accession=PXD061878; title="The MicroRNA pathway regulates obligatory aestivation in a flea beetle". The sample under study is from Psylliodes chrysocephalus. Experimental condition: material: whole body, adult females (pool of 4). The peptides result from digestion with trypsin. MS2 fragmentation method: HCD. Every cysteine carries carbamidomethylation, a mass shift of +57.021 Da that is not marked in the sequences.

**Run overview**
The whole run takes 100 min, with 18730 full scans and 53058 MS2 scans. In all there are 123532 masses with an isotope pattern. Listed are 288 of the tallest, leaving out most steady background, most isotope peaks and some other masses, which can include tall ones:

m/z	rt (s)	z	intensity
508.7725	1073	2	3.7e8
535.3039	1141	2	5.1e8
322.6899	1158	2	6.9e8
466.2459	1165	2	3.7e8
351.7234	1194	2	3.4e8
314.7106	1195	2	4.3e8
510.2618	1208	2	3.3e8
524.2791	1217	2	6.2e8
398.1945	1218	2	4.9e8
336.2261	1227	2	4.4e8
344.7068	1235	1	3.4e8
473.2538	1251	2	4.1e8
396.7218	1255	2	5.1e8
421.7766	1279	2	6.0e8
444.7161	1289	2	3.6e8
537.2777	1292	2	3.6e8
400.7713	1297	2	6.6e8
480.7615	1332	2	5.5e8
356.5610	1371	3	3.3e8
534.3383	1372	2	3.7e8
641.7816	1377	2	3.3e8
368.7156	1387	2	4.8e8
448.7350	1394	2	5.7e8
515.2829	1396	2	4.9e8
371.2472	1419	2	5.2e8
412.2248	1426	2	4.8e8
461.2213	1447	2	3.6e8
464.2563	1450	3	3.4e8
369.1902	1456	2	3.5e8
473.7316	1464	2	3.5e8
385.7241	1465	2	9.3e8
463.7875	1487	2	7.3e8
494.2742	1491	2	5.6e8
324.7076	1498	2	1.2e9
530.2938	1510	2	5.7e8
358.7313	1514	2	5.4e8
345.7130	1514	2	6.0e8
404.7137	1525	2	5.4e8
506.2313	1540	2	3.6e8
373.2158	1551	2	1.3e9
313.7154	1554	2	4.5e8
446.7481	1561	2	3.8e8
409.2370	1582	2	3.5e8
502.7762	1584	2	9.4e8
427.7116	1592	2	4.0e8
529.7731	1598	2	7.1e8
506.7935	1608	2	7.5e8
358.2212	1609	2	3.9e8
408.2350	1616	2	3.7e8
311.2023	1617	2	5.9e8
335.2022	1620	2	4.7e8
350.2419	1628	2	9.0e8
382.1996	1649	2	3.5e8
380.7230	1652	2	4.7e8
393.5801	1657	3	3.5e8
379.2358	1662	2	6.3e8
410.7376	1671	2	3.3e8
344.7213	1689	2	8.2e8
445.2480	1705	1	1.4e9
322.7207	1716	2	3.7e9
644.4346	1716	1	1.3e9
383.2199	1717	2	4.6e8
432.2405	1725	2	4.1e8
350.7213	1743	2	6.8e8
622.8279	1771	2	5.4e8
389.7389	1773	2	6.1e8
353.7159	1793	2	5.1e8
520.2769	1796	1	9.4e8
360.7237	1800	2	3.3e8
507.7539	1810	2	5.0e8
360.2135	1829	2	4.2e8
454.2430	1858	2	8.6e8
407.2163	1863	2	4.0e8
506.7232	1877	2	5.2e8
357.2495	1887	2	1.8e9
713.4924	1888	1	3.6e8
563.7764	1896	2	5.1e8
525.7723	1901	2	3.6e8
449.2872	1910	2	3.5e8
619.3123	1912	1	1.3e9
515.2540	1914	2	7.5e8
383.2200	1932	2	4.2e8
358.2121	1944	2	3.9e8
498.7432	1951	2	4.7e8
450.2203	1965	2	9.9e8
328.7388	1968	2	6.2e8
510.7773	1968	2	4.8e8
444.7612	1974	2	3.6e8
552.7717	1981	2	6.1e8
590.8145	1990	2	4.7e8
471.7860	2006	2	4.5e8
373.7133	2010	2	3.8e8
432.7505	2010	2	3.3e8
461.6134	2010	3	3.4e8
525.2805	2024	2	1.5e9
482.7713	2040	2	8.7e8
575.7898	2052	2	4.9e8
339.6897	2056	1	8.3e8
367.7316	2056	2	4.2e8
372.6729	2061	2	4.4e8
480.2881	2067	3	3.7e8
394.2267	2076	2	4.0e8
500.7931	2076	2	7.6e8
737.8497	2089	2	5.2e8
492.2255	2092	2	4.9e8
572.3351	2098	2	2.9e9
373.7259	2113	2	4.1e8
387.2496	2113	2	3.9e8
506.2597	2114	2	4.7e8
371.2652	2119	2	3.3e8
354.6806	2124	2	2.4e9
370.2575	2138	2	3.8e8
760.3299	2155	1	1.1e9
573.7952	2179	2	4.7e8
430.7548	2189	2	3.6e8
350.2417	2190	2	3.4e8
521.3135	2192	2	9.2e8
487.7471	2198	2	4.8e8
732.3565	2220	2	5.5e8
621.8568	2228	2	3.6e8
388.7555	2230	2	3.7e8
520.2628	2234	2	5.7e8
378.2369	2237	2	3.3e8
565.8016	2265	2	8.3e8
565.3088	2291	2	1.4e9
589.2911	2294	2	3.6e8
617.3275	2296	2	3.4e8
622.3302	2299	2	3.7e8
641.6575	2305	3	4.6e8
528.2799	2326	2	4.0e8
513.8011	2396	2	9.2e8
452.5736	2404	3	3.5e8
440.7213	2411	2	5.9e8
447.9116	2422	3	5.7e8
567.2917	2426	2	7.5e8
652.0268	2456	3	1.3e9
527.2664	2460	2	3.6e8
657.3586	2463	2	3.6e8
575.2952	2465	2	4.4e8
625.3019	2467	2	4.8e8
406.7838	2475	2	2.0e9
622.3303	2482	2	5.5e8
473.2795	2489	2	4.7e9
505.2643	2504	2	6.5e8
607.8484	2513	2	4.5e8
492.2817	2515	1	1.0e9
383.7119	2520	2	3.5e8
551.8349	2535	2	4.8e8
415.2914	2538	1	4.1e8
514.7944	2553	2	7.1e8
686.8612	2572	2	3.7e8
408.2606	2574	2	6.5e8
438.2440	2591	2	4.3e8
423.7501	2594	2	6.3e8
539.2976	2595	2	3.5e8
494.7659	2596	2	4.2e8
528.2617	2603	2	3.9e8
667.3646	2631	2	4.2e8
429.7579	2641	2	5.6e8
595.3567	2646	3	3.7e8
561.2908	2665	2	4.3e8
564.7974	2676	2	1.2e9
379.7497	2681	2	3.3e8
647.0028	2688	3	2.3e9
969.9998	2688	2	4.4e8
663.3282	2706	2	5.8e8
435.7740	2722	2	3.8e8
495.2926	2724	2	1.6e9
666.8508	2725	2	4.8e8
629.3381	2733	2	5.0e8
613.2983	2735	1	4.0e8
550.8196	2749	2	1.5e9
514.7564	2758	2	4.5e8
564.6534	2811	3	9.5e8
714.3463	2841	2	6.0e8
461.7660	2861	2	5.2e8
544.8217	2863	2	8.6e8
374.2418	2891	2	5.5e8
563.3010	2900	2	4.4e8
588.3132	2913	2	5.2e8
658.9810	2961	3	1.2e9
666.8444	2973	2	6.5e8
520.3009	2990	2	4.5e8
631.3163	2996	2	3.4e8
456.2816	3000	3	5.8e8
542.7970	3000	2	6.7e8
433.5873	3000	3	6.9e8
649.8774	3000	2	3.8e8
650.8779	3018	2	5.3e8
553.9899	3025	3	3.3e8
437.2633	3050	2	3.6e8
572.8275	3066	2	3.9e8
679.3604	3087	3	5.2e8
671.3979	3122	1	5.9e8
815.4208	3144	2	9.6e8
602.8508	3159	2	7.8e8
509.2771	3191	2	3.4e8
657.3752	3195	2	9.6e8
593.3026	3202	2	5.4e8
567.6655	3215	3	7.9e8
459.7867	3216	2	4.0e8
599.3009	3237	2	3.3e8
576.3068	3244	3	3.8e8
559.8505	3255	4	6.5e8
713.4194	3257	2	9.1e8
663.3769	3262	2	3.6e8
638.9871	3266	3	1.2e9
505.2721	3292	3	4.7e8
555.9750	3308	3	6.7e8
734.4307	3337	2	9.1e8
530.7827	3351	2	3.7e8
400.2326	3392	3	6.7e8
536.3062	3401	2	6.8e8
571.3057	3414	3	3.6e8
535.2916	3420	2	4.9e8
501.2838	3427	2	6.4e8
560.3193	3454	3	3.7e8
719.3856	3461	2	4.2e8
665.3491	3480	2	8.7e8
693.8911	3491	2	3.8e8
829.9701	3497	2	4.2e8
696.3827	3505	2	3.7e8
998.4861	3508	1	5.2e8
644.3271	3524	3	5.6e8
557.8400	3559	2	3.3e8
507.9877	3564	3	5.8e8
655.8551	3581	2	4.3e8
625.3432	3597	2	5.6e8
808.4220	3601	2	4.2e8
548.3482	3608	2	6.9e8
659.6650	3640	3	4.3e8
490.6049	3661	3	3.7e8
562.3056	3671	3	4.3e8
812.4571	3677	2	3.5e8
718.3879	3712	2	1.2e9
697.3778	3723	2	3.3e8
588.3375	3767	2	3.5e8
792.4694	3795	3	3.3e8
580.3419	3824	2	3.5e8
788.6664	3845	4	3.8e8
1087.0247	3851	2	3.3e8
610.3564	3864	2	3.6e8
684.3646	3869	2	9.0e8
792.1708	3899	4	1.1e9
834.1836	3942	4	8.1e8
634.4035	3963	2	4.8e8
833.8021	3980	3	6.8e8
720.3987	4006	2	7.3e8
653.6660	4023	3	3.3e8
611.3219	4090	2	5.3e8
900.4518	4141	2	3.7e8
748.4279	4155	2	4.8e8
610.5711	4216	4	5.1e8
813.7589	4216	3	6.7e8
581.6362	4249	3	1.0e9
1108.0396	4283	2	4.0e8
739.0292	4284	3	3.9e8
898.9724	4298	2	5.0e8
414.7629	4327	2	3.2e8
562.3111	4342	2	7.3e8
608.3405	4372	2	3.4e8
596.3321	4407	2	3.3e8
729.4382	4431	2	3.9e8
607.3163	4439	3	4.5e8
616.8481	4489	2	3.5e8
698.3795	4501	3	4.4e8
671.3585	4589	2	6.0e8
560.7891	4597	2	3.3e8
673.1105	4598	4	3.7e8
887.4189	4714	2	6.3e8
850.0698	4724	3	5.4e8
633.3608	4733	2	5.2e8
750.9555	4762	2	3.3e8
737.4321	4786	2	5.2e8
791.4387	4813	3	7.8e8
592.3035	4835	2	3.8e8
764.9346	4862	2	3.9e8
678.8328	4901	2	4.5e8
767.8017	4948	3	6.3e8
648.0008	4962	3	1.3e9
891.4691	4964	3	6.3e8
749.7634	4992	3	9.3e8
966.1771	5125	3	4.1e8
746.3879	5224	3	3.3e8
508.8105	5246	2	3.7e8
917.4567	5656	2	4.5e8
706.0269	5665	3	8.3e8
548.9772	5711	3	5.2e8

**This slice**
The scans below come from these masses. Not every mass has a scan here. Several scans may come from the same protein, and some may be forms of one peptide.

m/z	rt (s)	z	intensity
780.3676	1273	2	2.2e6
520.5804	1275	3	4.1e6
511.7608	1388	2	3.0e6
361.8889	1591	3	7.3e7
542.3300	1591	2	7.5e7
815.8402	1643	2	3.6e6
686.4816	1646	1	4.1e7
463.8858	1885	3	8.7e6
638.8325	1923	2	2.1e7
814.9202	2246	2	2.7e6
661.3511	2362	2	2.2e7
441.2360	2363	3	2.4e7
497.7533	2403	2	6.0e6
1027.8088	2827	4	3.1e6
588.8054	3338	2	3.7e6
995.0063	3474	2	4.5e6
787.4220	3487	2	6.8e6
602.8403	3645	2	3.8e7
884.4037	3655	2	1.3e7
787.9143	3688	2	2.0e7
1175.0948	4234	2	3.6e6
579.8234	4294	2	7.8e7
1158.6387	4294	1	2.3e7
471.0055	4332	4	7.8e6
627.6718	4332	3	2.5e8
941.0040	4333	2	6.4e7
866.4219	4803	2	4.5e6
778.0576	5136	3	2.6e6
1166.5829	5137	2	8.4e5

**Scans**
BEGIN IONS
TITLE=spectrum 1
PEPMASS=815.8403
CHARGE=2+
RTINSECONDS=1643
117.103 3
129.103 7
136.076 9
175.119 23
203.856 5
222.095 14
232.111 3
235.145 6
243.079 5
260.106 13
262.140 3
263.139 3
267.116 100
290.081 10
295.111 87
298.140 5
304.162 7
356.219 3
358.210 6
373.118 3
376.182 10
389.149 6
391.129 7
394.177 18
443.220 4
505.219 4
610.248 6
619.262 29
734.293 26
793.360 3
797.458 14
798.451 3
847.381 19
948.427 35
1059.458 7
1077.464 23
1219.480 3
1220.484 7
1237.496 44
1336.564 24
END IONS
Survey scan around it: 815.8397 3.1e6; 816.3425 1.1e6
Ions assigned: 262.140: y2 +DK, 376.182: y3 +N, 505.219: y4 +E, 619.262: y5 +N, 734.293: y6 +D, 847.381: y7 +I, 948.427: y8 +T, 1077.464: y9 +E, 1237.496: y10 +C, 1336.564: y11 +V, 295.111: b2 +MY, 394.177: b3 +V, 129.103: y1-H2O, 1059.458: y9-H2O, 1219.480: y10-H2O, 1220.484: y10-NH3, 610.248: y10-H2O++, 267.116: a2, 232.111: int. VC-CO, 235.145: int. YV-CO, 260.106: int. VC, 263.139: int. YV, 290.081: int. CE, 373.118: int. CET-H2O, 389.149: int. VCE, 391.129: int. CET, 136.076: imm Y
Candidates:
1. MYVCETIDNENDK, high
Protein: C-type lectin domain-containing protein (PSYICH_LOCUS13217, A0A9P0D2A9)

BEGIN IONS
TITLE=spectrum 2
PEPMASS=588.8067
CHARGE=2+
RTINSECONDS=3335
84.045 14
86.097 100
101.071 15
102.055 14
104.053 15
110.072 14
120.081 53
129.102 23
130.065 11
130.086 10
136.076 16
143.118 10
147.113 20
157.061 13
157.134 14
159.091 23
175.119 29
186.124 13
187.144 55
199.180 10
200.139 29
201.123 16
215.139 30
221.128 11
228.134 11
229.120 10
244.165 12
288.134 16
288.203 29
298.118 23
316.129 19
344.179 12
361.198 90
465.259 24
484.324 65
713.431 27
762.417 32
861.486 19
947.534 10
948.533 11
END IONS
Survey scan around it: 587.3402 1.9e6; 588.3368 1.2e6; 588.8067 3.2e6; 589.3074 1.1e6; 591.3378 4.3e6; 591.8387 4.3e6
Ions assigned: 175.119: y1 +R, 484.324: y4 +PLV, 762.417: y6 +YD, 861.486: y7 +V, 316.129: b2 +EW, 298.118: b2-H2O, 102.055: a1, 288.134: a2, 84.045: imm E-H2O, 86.097: imm L/I, 136.076: imm Y, 159.091: imm W
Candidates:
1. EWVYDPLVR, high
Protein: Lipase (PSYICH_LOCUS4876, A0A9P0CQ71)

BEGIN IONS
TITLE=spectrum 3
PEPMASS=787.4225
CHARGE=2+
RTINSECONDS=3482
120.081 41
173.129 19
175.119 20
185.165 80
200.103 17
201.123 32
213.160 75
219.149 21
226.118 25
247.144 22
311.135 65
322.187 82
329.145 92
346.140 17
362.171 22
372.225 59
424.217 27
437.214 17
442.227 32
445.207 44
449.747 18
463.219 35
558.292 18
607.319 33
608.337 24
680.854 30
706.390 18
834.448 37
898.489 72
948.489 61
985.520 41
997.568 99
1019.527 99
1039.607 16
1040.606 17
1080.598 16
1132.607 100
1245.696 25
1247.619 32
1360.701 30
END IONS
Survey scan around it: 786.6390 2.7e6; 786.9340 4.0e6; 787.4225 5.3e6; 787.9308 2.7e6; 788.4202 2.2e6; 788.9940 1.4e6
Ions assigned: 175.119: y1 +R, 322.187: y2 +F, 437.214: y3 +D, 607.319: y5 +GI, 706.390: y6 +V, 834.448: y8 +GA, 948.489: y9 +N, 1019.527: y10 +A, 1132.607: y11 +L, 1245.696: y12 +I, 329.145: b3 +EAQ, 442.227: b4 +I, 558.292: y11-NH3++, 311.135: b3-H2O, 424.217: b4-H2O, 608.337: b6-H2O, 200.103: int. AQ, 120.081: imm F
Candidates:
1. EAQILANGAVGIDFR, high
Protein: Zasp-like motif domain-containing protein (PSYICH_LOCUS12608, A0A9P0GDG0)
Probably co-isolated: VFDTIPLAASSVPGAK (2+), giving 247.144: b2, 362.171: b3, 372.225: y4, 463.219: b4, 997.568: y11

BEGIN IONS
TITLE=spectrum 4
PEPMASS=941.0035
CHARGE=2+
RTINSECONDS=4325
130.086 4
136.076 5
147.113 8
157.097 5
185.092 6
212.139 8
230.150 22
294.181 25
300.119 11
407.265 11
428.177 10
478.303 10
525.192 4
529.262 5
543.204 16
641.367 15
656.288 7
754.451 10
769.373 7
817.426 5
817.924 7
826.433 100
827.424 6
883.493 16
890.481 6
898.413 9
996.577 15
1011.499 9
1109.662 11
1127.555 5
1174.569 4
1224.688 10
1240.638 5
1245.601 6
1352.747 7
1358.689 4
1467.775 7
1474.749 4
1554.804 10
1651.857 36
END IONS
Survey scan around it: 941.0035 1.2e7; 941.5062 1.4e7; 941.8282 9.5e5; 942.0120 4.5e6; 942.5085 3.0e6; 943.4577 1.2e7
Ions assigned: 147.113: y1 +K, 294.181: y2 +F, 407.265: y3 +L, 478.303: y4 +A, 641.367: y5 +Y, 754.451: y6 +I, 883.493: y7 +E, 996.577: y8 +L, 1109.662: y9 +L, 1224.688: y10 +D, 1352.747: y11 +Q, 1467.775: y12 +D, 1554.804: y13 +S, 1651.857: y14 +P, 826.433: y14++, 890.481: y15++ +K, 230.150: b2 +TK, 529.262: b5 +PSD, 1127.555: b10, 1240.638: b11 +I, 1474.749: b13 +YA, 130.086: y1-NH3, 817.426: y14-H2O++, 817.924: y14-NH3++, 212.139: b2-H2O, 157.097: int. PS-CO, 185.092: int. PS, 300.119: int. PSD, 428.177: int. PSDQ, 543.204: int. PSDQD, 656.288: int. PSDQDL, 136.076: imm Y
Candidates:
1. TKPSDQDLLEIYALFK, high
Protein: ACB domain-containing protein (PSYICH_LOCUS15095, A0A9P0GNR4)

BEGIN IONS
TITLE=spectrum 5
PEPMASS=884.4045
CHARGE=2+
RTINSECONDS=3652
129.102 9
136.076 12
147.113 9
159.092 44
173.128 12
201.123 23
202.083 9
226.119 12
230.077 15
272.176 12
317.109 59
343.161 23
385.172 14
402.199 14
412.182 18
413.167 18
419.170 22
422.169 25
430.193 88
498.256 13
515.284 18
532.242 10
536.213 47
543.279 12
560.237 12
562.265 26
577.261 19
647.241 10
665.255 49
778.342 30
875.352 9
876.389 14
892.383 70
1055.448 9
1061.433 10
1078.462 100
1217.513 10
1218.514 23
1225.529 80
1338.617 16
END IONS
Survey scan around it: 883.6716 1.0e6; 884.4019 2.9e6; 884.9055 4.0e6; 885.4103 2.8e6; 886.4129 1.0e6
Ions assigned: 147.113: y1 +K, 422.169: y3 +CD, 536.213: y4 +N, 665.255: y5 +E, 778.342: y6 +I, 892.383: y7 +N, 1078.462: y8 +W, 1225.529: y9 +F, 1338.617: y10 +L, 201.123: b2 +IS, 430.193: b4 +ND, 543.279: b5 +L, 129.102: y1-H2O, 647.241: y5-H2O, 875.352: y7-NH3, 1061.433: y8-NH3, 412.182: b4-H2O, 413.167: b4-NH3, 173.128: a2, 402.199: a4, 515.284: a5, 202.083: int. SN, 230.077: int. ND, 317.109: int. SND, 343.161: int. NDL, 562.265: int. DLFW, 159.092: imm W
Candidates:
1. ISNDLFWNIENCDK, high
Protein: C-type lectin domain-containing protein (PSYICH_LOCUS13217, A0A9P0D2A9)

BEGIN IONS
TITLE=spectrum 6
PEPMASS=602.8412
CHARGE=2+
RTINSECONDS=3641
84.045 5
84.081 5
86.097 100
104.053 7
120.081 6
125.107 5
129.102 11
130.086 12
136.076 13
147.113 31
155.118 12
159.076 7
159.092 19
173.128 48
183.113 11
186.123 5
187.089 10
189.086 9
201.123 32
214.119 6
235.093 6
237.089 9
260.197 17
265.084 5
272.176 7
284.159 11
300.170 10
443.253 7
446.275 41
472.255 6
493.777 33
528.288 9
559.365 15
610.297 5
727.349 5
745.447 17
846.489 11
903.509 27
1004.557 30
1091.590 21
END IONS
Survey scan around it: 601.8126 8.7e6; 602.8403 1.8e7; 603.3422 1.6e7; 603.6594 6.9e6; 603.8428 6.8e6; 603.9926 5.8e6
Ions assigned: 147.113: y1 +K, 260.197: y2 +L, 446.275: y3 +W, 559.365: y4 +I, 745.447: y5 +W, 846.489: y6 +T, 903.509: y7 +G, 1004.557: y8 +T, 1091.590: y9 +S, 201.123: b2 +LS, 129.102: y1-H2O, 130.086: y1-NH3, 443.253: y7-H2O++, 493.777: y8-H2O++, 183.113: b2-H2O, 284.159: b3-H2O, 173.128: a2, 159.076: int. TG, 189.086: int. ST, 272.176: int. WI-CO, 300.170: int. WI, 84.081: imm K-NH3, 86.097: imm L/I, 159.092: imm W
Candidates:
1. LSTGTWIWLK, high
Protein: C-type lectin domain-containing protein (PSYICH_LOCUS13217, A0A9P0D2A9)

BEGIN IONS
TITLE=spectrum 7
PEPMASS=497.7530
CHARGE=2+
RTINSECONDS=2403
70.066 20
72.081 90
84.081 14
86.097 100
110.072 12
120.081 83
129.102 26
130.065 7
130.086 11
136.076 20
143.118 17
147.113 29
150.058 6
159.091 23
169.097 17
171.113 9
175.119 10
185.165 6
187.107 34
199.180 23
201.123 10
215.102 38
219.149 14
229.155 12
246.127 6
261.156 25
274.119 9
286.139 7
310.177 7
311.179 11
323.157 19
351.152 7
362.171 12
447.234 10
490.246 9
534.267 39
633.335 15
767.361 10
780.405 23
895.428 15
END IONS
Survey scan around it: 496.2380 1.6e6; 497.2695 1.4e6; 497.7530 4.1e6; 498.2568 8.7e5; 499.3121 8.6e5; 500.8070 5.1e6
Ions assigned: 147.113: y1 +K, 261.156: y2 +N, 447.234: y3 +W, 534.267: y4 +S, 633.335: y5 +V, 780.405: y6 +F, 895.428: y7 +D, 215.102: b2 +VD, 362.171: b3 +F, 129.102: y1-H2O, 130.086: y1-NH3, 187.107: a2, 274.119: int. SW, 72.081: imm V, 84.081: imm K-NH3, 120.081: imm F, 159.091: imm W
Candidates:
1. VDFVSWNK, high
Protein: C-type lectin domain-containing protein (PSYICH_LOCUS13217, A0A9P0D2A9)

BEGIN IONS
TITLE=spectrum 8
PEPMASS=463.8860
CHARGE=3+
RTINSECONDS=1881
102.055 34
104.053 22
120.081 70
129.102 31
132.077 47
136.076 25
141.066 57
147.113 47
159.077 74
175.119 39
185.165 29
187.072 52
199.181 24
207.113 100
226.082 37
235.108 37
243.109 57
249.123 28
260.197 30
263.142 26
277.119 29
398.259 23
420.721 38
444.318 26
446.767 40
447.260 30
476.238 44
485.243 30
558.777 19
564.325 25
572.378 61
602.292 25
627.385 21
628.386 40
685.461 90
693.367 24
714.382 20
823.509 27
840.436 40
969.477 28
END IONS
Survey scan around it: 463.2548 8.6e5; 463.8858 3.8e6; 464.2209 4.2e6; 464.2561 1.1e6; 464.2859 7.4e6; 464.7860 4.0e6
Ions assigned: 175.119: y1 +R, 564.325: y4 +NFK, 693.367: y5 +E, 840.436: y6 +F, 420.721: y6++, 969.477: y7 +E, 485.243: y7++, 558.777: y8++ +F, 602.292: y9++ +S, 187.072: b2 +GE, 476.238: y7-H2O++, 159.077: a2, 102.055: imm E, 120.081: imm F
Candidates:
1. GESFEFENFKR, high
Protein: C-type lectin domain-containing protein (PSYICH_LOCUS13217, A0A9P0D2A9)

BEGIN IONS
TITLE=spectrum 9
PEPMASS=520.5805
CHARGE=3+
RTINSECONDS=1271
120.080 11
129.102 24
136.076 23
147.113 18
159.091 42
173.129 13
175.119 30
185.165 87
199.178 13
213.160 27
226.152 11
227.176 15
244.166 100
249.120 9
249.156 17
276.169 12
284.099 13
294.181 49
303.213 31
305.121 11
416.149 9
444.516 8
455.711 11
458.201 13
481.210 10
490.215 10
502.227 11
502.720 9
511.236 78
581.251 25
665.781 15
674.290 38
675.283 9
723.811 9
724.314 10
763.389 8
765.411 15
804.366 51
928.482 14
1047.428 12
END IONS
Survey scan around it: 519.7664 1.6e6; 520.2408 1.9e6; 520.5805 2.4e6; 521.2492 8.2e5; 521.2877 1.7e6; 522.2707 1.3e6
Ions assigned: 175.119: y1 +R, 303.213: y2 +K, 804.366: y6, 581.251: y9++ +NDQ, 674.290: y10++ +W, 213.160: b2 +IV, 458.201: y7-NH3++, 665.781: y10-NH3++, 185.165: a2, 159.091: imm W
Candidates:
1. IVWNDQPCEDKR, high
Protein: C-type lectin domain-containing protein (PSYICH_LOCUS13217, A0A9P0D2A9)

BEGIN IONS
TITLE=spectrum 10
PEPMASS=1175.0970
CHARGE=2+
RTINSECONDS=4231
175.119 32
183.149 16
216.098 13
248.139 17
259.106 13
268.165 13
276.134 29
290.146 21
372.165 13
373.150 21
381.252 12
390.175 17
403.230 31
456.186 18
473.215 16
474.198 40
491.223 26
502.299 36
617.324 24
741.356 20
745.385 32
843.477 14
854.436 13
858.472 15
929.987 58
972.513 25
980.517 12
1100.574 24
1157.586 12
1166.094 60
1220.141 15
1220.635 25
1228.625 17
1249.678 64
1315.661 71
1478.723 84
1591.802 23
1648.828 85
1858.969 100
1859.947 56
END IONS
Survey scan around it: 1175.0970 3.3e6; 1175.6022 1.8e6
Ions assigned: 175.119: y1 +R, 290.146: y2 +D, 403.230: y3 +L, 502.299: y4 +V, 617.324: y5 +D, 745.385: y6 +Q, 858.472: y7 +I, 972.513: y8 +N, 1100.574: y9 +Q, 1228.625: y10 +Q, 1315.661: y11 +S, 1478.723: y12 +Y, 1591.802: y13 +L, 1648.828: y14 +G, 1858.969: y16 +PI, 929.987: y16++, 980.517: y17++ +T, 276.134: b2 +QF, 390.175: b3 +N, 491.223: b4 +T, 259.106: b2-NH3, 372.165: b3-H2O, 373.150: b3-NH3, 473.215: b4-H2O, 474.198: b4-NH3, 741.356: b7-NH3, 854.436: b8-NH3, 248.139: a2, 1166.094: p-H2O++, 216.098: int. NT, 268.165: int. PIG, 381.252: int. PIGL
Candidates:
1. QFNTPIGLYSQQNIQDVLDR, high
Protein: Zasp-like motif domain-containing protein (PSYICH_LOCUS12608, A0A9P0GDG0)

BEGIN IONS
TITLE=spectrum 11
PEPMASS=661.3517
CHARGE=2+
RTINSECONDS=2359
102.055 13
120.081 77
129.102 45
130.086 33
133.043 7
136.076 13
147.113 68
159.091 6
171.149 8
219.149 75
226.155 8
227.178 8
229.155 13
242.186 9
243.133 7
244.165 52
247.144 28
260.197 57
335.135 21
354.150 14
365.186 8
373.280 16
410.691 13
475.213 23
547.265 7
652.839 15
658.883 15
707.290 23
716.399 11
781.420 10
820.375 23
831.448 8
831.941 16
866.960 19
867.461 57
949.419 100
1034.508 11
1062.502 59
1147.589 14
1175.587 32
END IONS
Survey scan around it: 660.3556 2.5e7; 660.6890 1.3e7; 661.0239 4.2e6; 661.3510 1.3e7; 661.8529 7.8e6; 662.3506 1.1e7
Ions assigned: 147.113: y1 +K, 260.197: y2 +L, 373.280: y3 +I, 547.265: b4, 707.290: b5 +C, 354.150: b5++, 820.375: b6 +I, 410.691: b6++, 949.419: b7 +E, 475.213: b7++, 1062.502: b8 +I, 1175.587: b9 +L, 129.102: y1-H2O, 130.086: y1-NH3, 242.186: y2-H2O, 1147.589: y9-H2O, 1034.508: a8, 652.839: p-NH3++, 243.133: int. IE, 102.055: imm E, 120.081: imm F, 133.043: imm C(cam)
Candidates:
1. RNEFCIEILK, high
Protein: C-type lectin domain-containing protein (PSYICH_LOCUS13217, A0A9P0D2A9)

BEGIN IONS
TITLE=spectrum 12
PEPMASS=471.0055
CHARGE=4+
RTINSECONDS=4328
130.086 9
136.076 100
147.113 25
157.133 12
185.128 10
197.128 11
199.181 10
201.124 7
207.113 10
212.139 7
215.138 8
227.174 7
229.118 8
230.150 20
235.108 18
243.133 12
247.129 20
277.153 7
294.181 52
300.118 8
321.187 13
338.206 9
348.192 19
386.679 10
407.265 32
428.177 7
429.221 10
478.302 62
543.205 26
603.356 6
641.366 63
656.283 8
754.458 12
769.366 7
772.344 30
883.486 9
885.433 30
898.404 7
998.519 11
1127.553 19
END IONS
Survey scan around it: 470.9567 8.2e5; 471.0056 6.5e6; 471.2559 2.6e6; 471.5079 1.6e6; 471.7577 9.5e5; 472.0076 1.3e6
The same neutral mass as scan 4, at another charge and at about the same time. Shared peaks include that scan's b10, y1, y2, y3, y4, y5, y6 and y7.
Ions assigned: 147.113: y1 +K, 294.181: y2 +F, 407.265: y3 +L, 478.302: y4 +A, 641.366: y5 +Y, 321.187: y5++, 754.458: y6 +I, 883.486: y7 +E, 230.150: b2 +TK, 772.344: b7, 386.679: b7++, 885.433: b8 +L, 998.519: b9 +L, 1127.553: b10 +E, 130.086: y1-NH3, 277.153: y2-NH3, 212.139: b2-H2O, 157.133: int. AL-CO, 185.128: int. AL, 199.181: int. LL-CO, 201.124: int. DL-CO, 207.113: int. YA-CO, 215.138: int. LE-CO, 227.174: int. LL, 229.118: int. DL, 235.108: int. YA, 243.133: int. LE, 300.118: int. PSD, 348.192: int. IYA, 428.177: int. PSDQ, 543.205: int. PSDQD, 136.076: imm Y
Candidates:
1. TKPSDQDLLEIYALFK, high
Protein: ACB domain-containing protein (PSYICH_LOCUS15095, A0A9P0GNR4)

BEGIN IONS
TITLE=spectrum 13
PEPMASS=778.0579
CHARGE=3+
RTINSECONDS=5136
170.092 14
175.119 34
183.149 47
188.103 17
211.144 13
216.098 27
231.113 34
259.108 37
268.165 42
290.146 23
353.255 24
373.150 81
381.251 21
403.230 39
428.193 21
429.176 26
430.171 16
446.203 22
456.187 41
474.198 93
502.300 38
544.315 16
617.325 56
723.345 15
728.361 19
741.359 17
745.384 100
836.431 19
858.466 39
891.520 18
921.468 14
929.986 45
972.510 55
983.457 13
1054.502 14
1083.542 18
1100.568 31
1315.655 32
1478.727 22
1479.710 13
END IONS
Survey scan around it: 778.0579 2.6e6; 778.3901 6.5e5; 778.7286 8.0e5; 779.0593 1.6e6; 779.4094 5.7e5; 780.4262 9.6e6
Compared with scan 10, the neutral mass is about 17.03 Da lighter. Shared peaks include that scan's y5, y6, y7, y8, y9, y11, y12 and y16++. Shifted by that mass: that scan's b2 to 259.108, b3 to 373.150, b4 to 474.198.
Ions assigned: 175.119: y1 +R, 290.146: y2 +D, 403.230: y3 +L, 502.300: y4 +V, 617.325: y5 +D, 745.384: y6 +Q, 858.466: y7 +I, 972.510: y8 +N, 1100.568: y9 +Q, 1315.655: y11 +SQ, 1478.727: y12 +Y, 929.986: y16++, 259.108: b2 +[-17.0265]-QF, 373.150: b3 +N, 474.198: b4 +T, 741.359: b7 +PIG, 728.361: y6-NH3, 1083.542: y9-NH3, 921.468: y16-NH3++, 456.187: b4-H2O, 723.345: b7-H2O, 836.431: b8-H2O, 231.113: a2, 446.203: a4, 183.149: int. PI-CO, 188.103: int. NT-CO, 211.144: int. PI, 216.098: int. NT, 268.165: int. PIG, 381.251: int. PIGL, 544.315: int. PIGLY
Candidates:
1. [-17.0265]-QFNTPIGLYSQQNIQDVLDR, high
Protein: Zasp-like motif domain-containing protein (PSYICH_LOCUS12608, A0A9P0GDG0)

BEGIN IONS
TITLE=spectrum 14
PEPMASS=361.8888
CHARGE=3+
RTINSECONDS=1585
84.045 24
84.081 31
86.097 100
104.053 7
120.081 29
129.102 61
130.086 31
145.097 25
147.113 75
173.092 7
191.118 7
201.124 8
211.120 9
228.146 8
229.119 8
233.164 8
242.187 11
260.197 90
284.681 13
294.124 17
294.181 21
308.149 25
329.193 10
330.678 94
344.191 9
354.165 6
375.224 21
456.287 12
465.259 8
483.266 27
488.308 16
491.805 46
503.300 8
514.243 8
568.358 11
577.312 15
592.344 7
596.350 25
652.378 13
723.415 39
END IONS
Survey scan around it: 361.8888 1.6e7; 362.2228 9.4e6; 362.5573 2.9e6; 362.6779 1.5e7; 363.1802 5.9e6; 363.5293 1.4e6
Ions assigned: 147.113: y1 +K, 260.197: y2 +L, 375.224: y3 +D, 488.308: y4 +L, 456.287: y8++, 491.805: y9++ +A, 173.092: b2 +TA, 329.193: b3 +R, 483.266: b5 +PG, 596.350: b6 +L, 129.102: y1-H2O, 130.086: y1-NH3, 242.187: y2-H2O, 465.259: b5-H2O, 145.097: a2, 568.358: a6, 201.124: int. LD-CO, 228.146: int. AR, 229.119: int. LD, 84.081: imm K-NH3, 86.097: imm L/I
Candidates:
1. TARPGLLDLK, high
Protein: ACB domain-containing protein (PSYICH_LOCUS15095, A0A9P0GNR4)

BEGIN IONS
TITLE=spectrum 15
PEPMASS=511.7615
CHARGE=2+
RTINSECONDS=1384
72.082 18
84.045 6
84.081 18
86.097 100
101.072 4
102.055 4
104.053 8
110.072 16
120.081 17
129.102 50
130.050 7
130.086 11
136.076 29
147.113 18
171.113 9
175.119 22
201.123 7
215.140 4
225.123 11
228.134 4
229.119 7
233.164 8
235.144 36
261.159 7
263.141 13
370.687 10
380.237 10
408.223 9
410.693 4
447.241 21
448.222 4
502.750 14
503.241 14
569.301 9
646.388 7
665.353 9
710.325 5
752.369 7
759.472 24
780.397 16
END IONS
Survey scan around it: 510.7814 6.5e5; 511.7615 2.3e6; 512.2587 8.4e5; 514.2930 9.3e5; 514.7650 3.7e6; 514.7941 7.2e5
Ions assigned: 147.113: y1 +K, 261.159: y2 +N, 408.223: y3 +F, 665.353: y5 +EK, 780.397: y6 +D, 447.241: y7++ +L, 130.050: b1 +[+42.0106]-S, 129.102: y1-H2O, 130.086: y1-NH3, 225.123: b2-H2O, 102.055: a1, 215.140: a2, 502.750: p-H2O++, 503.241: p-NH3++, 201.123: int. LD-CO, 229.119: int. LD, 84.045: imm E-H2O, 84.081: imm K-NH3, 86.097: imm L/I, 120.081: imm F
Candidates:
1. [+42.0106]-SLDEKFNK, high
Protein: ACB domain-containing protein (PSYICH_LOCUS15095, A0A9P0GNR4)

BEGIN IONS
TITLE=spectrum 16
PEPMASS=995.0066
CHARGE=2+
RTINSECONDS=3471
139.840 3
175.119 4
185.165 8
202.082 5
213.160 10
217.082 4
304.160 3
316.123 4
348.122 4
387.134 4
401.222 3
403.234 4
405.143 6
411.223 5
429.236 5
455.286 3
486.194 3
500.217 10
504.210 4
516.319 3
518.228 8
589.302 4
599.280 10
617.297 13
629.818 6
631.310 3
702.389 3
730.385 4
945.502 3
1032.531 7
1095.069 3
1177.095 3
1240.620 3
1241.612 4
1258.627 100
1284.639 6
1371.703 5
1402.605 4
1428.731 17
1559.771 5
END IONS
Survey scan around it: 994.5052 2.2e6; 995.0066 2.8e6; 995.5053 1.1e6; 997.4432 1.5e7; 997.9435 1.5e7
Ions assigned: 175.119: y1 +R, 304.160: y2 +E, 403.234: y3 +V, 516.319: y4 +I, 945.502: y8, 1032.531: y9 +S, 1258.627: y11 +PE, 629.818: y11++, 1371.703: y12 +L, 1428.731: y13 +G, 1559.771: y14 +M, 213.160: b2 +VI, 429.236: b4 +SE, 617.297: b6 +MG, 730.385: b7 +L, 1240.620: y11-H2O, 1241.612: y11-NH3, 411.223: b4-H2O, 599.280: b6-H2O, 185.165: a2, 589.302: a6, 702.389: a7, 217.082: int. SE, 348.122: int. SEM, 405.143: int. SEMG
Candidates:
1. VISEMGLPESSVNEIVER via the M+1 peak, high
Protein: Uncharacterized protein (PSYICH_LOCUS7077, A0A9P0G8S9)

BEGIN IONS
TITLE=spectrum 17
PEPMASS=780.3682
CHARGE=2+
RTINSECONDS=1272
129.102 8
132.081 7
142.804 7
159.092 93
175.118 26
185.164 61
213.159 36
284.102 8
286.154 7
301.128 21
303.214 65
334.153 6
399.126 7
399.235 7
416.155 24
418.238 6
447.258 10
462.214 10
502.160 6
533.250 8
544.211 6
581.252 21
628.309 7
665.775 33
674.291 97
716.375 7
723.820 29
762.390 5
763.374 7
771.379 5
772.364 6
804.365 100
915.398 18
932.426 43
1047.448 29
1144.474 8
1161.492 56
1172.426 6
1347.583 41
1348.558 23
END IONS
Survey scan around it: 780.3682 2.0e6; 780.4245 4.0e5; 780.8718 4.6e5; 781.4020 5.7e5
The same neutral mass as scan 9, at another charge and at about the same time. The peaks in common include that scan's b2, y1, y2, y6, y9++ and y10++.
Ions assigned: 175.118: y1 +R, 303.214: y2 +K, 418.238: y3 +D, 804.365: y6 +PCE, 932.426: y7 +Q, 1047.448: y8 +D, 1161.492: y9 +N, 581.252: y9++, 1347.583: y10 +W, 674.291: y10++, 723.820: y11++ +V, 213.159: b2 +IV, 399.235: b3 +W, 628.309: b5 +ND, 915.398: y7-NH3, 1144.474: y9-NH3, 665.775: y10-NH3++, 185.164: a2, 286.154: int. VW, 301.128: int. WN, 416.155: int. WND, 502.160: int. PCED, 544.211: int. WNDQ, 159.092: imm W
Candidates:
1. IVWNDQPCEDKR, high
Protein: C-type lectin domain-containing protein (PSYICH_LOCUS13217, A0A9P0D2A9)

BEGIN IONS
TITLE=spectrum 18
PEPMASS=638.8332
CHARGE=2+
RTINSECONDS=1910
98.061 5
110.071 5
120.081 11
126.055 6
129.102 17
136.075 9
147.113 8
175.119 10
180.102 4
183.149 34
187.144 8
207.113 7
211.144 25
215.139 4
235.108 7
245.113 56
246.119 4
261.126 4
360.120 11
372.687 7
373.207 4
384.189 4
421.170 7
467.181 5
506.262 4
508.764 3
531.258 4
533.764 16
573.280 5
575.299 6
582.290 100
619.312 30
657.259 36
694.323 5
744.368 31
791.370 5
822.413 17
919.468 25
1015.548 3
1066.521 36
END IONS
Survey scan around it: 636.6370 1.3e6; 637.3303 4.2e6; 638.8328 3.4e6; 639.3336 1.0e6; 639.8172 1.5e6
Ions assigned: 245.113: y2 +PE, 373.207: y3 +K, 1066.521: y9, 533.764: y9++, 582.290: y10++ +P, 211.144: b2 +IP, 573.280: y10-H2O++, 183.149: a2, 384.189: int. PGTQ, 531.258: int. PGTQF, 694.323: int. PGTQFY, 120.081: imm F, 136.075: imm Y
Candidates:
1. IPPGTQFYKPE, fairly high
Protein: Zasp-like motif domain-containing protein (PSYICH_LOCUS12608, A0A9P0GDG0)

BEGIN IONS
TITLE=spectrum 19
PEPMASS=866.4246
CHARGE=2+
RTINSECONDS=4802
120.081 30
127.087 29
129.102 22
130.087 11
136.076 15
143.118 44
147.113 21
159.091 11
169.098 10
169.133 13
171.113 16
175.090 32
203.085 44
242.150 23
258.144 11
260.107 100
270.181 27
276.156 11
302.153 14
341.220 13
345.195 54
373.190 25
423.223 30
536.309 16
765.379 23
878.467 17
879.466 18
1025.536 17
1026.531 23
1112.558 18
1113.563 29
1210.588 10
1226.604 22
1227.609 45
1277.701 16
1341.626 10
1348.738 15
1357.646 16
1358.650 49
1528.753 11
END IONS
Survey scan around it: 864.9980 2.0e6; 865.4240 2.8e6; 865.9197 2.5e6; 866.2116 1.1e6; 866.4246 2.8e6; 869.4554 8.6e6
Ions assigned: no ion series assigned
Candidates: not identified

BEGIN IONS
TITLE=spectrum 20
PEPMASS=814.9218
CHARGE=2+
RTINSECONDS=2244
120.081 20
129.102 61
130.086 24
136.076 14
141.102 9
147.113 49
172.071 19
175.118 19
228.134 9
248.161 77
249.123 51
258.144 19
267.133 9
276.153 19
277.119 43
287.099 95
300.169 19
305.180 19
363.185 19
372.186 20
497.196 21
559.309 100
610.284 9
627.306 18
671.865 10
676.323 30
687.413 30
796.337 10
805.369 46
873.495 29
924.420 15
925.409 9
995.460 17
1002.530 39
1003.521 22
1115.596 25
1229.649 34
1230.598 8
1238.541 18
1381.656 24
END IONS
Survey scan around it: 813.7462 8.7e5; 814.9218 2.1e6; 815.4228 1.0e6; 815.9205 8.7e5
Ions assigned: 147.113: y1 +K, 248.161: y2 +T, 363.185: y3 +D, 559.309: y5 +PV, 687.413: y6 +K, 873.495: y7 +W, 1002.530: y8 +E, 1115.596: y9 +I, 1229.649: y10 +N, 671.865: y11++ +L, 172.071: b2 +GN, 287.099: b3 +D, 627.306: b6 +LNI, 1381.656: b12, 129.102: y1-H2O, 130.086: y1-NH3, 497.196: b5-NH3, 610.284: b6-NH3, 924.420: b8-H2O, 925.409: b8-NH3, 228.134: int. LN
Candidates:
1. GNDLNIEWKPVDTK, high
Protein: Carboxylesterase type B domain-containing protein (PSYICH_LOCUS9816, A0A9P0D5A7)

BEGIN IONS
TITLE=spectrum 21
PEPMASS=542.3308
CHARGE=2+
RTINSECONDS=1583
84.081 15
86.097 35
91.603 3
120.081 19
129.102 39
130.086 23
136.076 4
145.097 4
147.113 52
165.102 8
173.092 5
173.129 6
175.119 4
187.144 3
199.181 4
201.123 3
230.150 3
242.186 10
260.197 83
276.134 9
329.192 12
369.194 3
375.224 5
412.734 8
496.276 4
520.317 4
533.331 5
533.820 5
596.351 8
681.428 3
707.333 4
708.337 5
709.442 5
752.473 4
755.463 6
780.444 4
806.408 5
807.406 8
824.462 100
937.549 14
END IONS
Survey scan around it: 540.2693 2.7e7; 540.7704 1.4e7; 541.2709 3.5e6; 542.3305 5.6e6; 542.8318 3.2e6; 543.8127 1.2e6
Same neutral mass as scan 14, in a different charge state and at about the same time. Shared peaks include scan 14's b2, b3, b6, y1, y2 and y3.
Ions assigned: 147.113: y1 +K, 260.197: y2 +L, 375.224: y3 +D, 755.463: y7, 173.092: b2 +TA, 329.192: b3 +R, 596.351: b6 +PGL, 709.442: b7 +L, 824.462: b8 +D, 412.734: b8++, 937.549: b9 +L, 129.102: y1-H2O, 130.086: y1-NH3, 242.186: y2-H2O, 145.097: a2, 533.820: p-NH3++, 496.276: int. PGLLD, 84.081: imm K-NH3, 86.097: imm L/I
Candidates:
1. TARPGLLDLK, high
Protein: ACB domain-containing protein (PSYICH_LOCUS15095, A0A9P0GNR4)

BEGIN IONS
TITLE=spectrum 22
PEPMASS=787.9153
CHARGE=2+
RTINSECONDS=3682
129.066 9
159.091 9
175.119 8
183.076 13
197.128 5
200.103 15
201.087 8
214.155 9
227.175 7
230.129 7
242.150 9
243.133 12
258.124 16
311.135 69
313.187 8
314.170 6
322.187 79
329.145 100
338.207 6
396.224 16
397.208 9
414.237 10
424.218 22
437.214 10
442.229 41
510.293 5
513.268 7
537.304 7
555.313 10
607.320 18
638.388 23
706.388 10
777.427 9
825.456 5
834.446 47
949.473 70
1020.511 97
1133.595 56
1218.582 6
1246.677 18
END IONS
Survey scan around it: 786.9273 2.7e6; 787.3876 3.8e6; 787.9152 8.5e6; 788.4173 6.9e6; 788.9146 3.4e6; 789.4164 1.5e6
Against scan 3, the neutral mass is about 0.99 Da heavier. Shared peaks include that scan's b3, b4, y1, y2, y3, y5, y6 and y8. Moved by the same mass: that scan's y9 to 949.473, y10 to 1020.511, y11 to 1133.595, y12 to 1246.677.
Ions assigned: 175.119: y1 +R, 322.187: y2 +F, 437.214: y3 +D, 607.320: y5 +GI, 706.388: y6 +V, 777.427: y7 +A, 834.446: y8 +G, 949.473: y9 +N[+0.9840], 1020.511: y10 +A, 1133.595: y11 +L, 1246.677: y12 +I, 201.087: b2 +EA, 329.145: b3 +Q, 442.229: b4 +I, 555.313: b5 +L, 183.076: b2-H2O, 311.135: b3-H2O, 424.218: b4-H2O, 537.304: b5-H2O, 414.237: a4, 129.066: int. GA, 200.103: int. AQ, 214.155: int. QI-CO, 227.175: int. IL, 242.150: int. QI, 313.187: int. AQI
Candidates:
1. EAQILAN[+0.9840]GAVGIDFR, high
Protein: Zasp-like motif domain-containing protein (PSYICH_LOCUS12608, A0A9P0GDG0)

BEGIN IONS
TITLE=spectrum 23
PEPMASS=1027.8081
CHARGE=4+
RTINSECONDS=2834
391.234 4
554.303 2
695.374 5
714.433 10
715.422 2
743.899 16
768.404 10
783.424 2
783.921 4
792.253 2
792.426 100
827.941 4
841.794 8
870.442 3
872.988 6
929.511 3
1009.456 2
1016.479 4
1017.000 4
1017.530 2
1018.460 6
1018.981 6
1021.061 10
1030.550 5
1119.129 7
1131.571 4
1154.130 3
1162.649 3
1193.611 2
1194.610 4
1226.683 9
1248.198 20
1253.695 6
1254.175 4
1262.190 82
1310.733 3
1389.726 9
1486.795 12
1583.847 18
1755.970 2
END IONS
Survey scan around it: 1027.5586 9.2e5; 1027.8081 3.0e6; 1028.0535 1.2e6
Ions assigned: 929.511: y9, 1030.550: y10 +T, 1193.611: y11 +Y, 1389.726: y13 +PV, 695.374: y13++, 1486.795: y14 +P, 743.899: y14++, 1583.847: y15 +P, 792.426: y15++, 827.941: y16++ +A, 768.404: b7, 872.988: b16++, 1021.061: b19++ +PQA, 1119.129: b21++ +PV, 1162.649: b22++ +S, 1226.683: b23++ +Q, 1262.190: b24++ +A, 841.794: b24+++, 1310.733: b25++ +P, 783.424: y15-H2O++, 783.921: y15-NH3++, 1154.130: b22-NH3++, 1253.695: b24-NH3++, 391.234: int. PPPV, 1194.610: y11 13C
Candidates:
1. QASRPVEPPPTTITLRPQAPVSQAPPPVYTSQPATANLK via the M+2 peak, fairly high
Protein: Zasp-like motif domain-containing protein (PSYICH_LOCUS12608, A0A9P0GDG0)

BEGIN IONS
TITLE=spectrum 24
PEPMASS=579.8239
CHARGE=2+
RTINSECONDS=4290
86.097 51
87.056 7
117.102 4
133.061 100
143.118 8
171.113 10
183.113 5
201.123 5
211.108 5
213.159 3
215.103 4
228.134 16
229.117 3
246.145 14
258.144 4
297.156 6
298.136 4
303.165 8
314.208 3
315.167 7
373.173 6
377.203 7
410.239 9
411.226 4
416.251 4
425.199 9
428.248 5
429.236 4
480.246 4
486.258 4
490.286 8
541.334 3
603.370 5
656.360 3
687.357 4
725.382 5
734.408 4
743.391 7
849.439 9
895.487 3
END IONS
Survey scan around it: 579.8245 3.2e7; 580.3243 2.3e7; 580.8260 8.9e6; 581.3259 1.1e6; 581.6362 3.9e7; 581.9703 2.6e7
Ions assigned: 133.061: y1 +N, 246.145: y2 +L, 303.165: y3 +G, 416.251: y4 +I, 228.134: b2 +VQ, 315.167: b3 +S, 428.248: b4 +L, 541.334: b5 +I, 656.360: b6 +D, 743.391: b7 +S, 229.117: y2-NH3, 486.258: y5-NH3, 211.108: b2-NH3, 297.156: b3-H2O, 298.136: b3-NH3, 410.239: b4-H2O, 411.226: b4-NH3, 725.382: b7-H2O, 895.487: b9-H2O, 143.118: int. IG-CO, 171.113: int. IG, 183.113: int. SL-H2O, 201.123: int. SL, 258.144: int. SIG, 314.208: int. SLI, 373.173: int. DSIG, 429.236: int. SLID, 86.097: imm L/I, 87.056: imm N
Candidates:
1. VQSLIDSIGLN, high
Protein: ACB domain-containing protein (PSYICH_LOCUS15095, A0A9P0GNR4)

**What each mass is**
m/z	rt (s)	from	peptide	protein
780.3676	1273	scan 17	IVWNDQPCEDKR	C-type lectin domain-containing protein (A0A9P0D2A9)
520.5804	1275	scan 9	IVWNDQPCEDKR	C-type lectin domain-containing protein (A0A9P0D2A9)
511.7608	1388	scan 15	[+42.0106]-SLDEKFNK	ACB domain-containing protein (A0A9P0GNR4)
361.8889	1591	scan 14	TARPGLLDLK	ACB domain-containing protein (A0A9P0GNR4)
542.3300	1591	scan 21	TARPGLLDLK	ACB domain-containing protein (A0A9P0GNR4)
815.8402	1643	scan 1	MYVCETIDNENDK	C-type lectin domain-containing protein (A0A9P0D2A9)
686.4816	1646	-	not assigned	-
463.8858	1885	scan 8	GESFEFENFKR	C-type lectin domain-containing protein (A0A9P0D2A9)
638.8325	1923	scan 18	IPPGTQFYKPE	Zasp-like motif domain-containing protein (A0A9P0GDG0)
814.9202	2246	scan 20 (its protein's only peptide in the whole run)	GNDLNIEWKPVDTK	Carboxylesterase type B domain-containing protein (A0A9P0D5A7) (rests on one peptide)
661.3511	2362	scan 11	RNEFCIEILK	C-type lectin domain-containing protein (A0A9P0D2A9)
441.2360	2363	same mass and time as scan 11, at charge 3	RNEFCIEILK	C-type lectin domain-containing protein (A0A9P0D2A9)
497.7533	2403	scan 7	VDFVSWNK	C-type lectin domain-containing protein (A0A9P0D2A9)
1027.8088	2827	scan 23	QASRPVEPPPTTITLRPQAPVSQAPPPVYTSQPATANLK via the M+2 peak	Zasp-like motif domain-containing protein (A0A9P0GDG0)
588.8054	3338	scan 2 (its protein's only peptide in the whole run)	EWVYDPLVR	Lipase (A0A9P0CQ71) (rests on one peptide)
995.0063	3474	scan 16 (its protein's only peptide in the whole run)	VISEMGLPESSVNEIVER via the M+1 peak	Uncharacterized protein (A0A9P0G8S9) (rests on one peptide)
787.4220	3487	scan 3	EAQILANGAVGIDFR	Zasp-like motif domain-containing protein (A0A9P0GDG0)
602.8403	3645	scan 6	LSTGTWIWLK	C-type lectin domain-containing protein (A0A9P0D2A9)
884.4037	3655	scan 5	ISNDLFWNIENCDK	C-type lectin domain-containing protein (A0A9P0D2A9)
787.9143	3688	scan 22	EAQILAN[+0.9840]GAVGIDFR	Zasp-like motif domain-containing protein (A0A9P0GDG0)
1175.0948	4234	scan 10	QFNTPIGLYSQQNIQDVLDR	Zasp-like motif domain-containing protein (A0A9P0GDG0)
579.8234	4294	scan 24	VQSLIDSIGLN	ACB domain-containing protein (A0A9P0GNR4)
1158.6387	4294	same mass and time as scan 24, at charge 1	VQSLIDSIGLN	ACB domain-containing protein (A0A9P0GNR4)
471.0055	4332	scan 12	TKPSDQDLLEIYALFK	ACB domain-containing protein (A0A9P0GNR4)
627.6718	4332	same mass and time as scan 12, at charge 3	TKPSDQDLLEIYALFK	ACB domain-containing protein (A0A9P0GNR4)
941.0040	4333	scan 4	TKPSDQDLLEIYALFK	ACB domain-containing protein (A0A9P0GNR4)
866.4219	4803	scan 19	not assigned	-
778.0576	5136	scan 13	[-17.0265]-QFNTPIGLYSQQNIQDVLDR	Zasp-like motif domain-containing protein (A0A9P0GDG0)
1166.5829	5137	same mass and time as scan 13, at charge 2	[-17.0265]-QFNTPIGLYSQQNIQDVLDR	Zasp-like motif domain-containing protein (A0A9P0GDG0)

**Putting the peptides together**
- Scans 1, 5, 6, 7, 8, 9, 11 and 17: 7 peptides of C-type lectin domain-containing protein (PSYICH_LOCUS13217, A0A9P0D2A9). These scans cover residues 93-113, 130-143, 247-254, 262-271 and 276-300 of its 302 residues.
- Scans 3, 10, 13, 18, 22 and 23: 4 peptides of Zasp-like motif domain-containing protein (PSYICH_LOCUS12608, A0A9P0GDG0). These scans cover residues 8-42, 474-512 and 615-625 of its 625 residues.
- Scans 4, 12, 14, 15, 21 and 24: 4 peptides of ACB domain-containing protein (PSYICH_LOCUS15095, A0A9P0GNR4). These scans cover residues 2-9, 19-34, 43-52 and 79-89 of its 89 residues.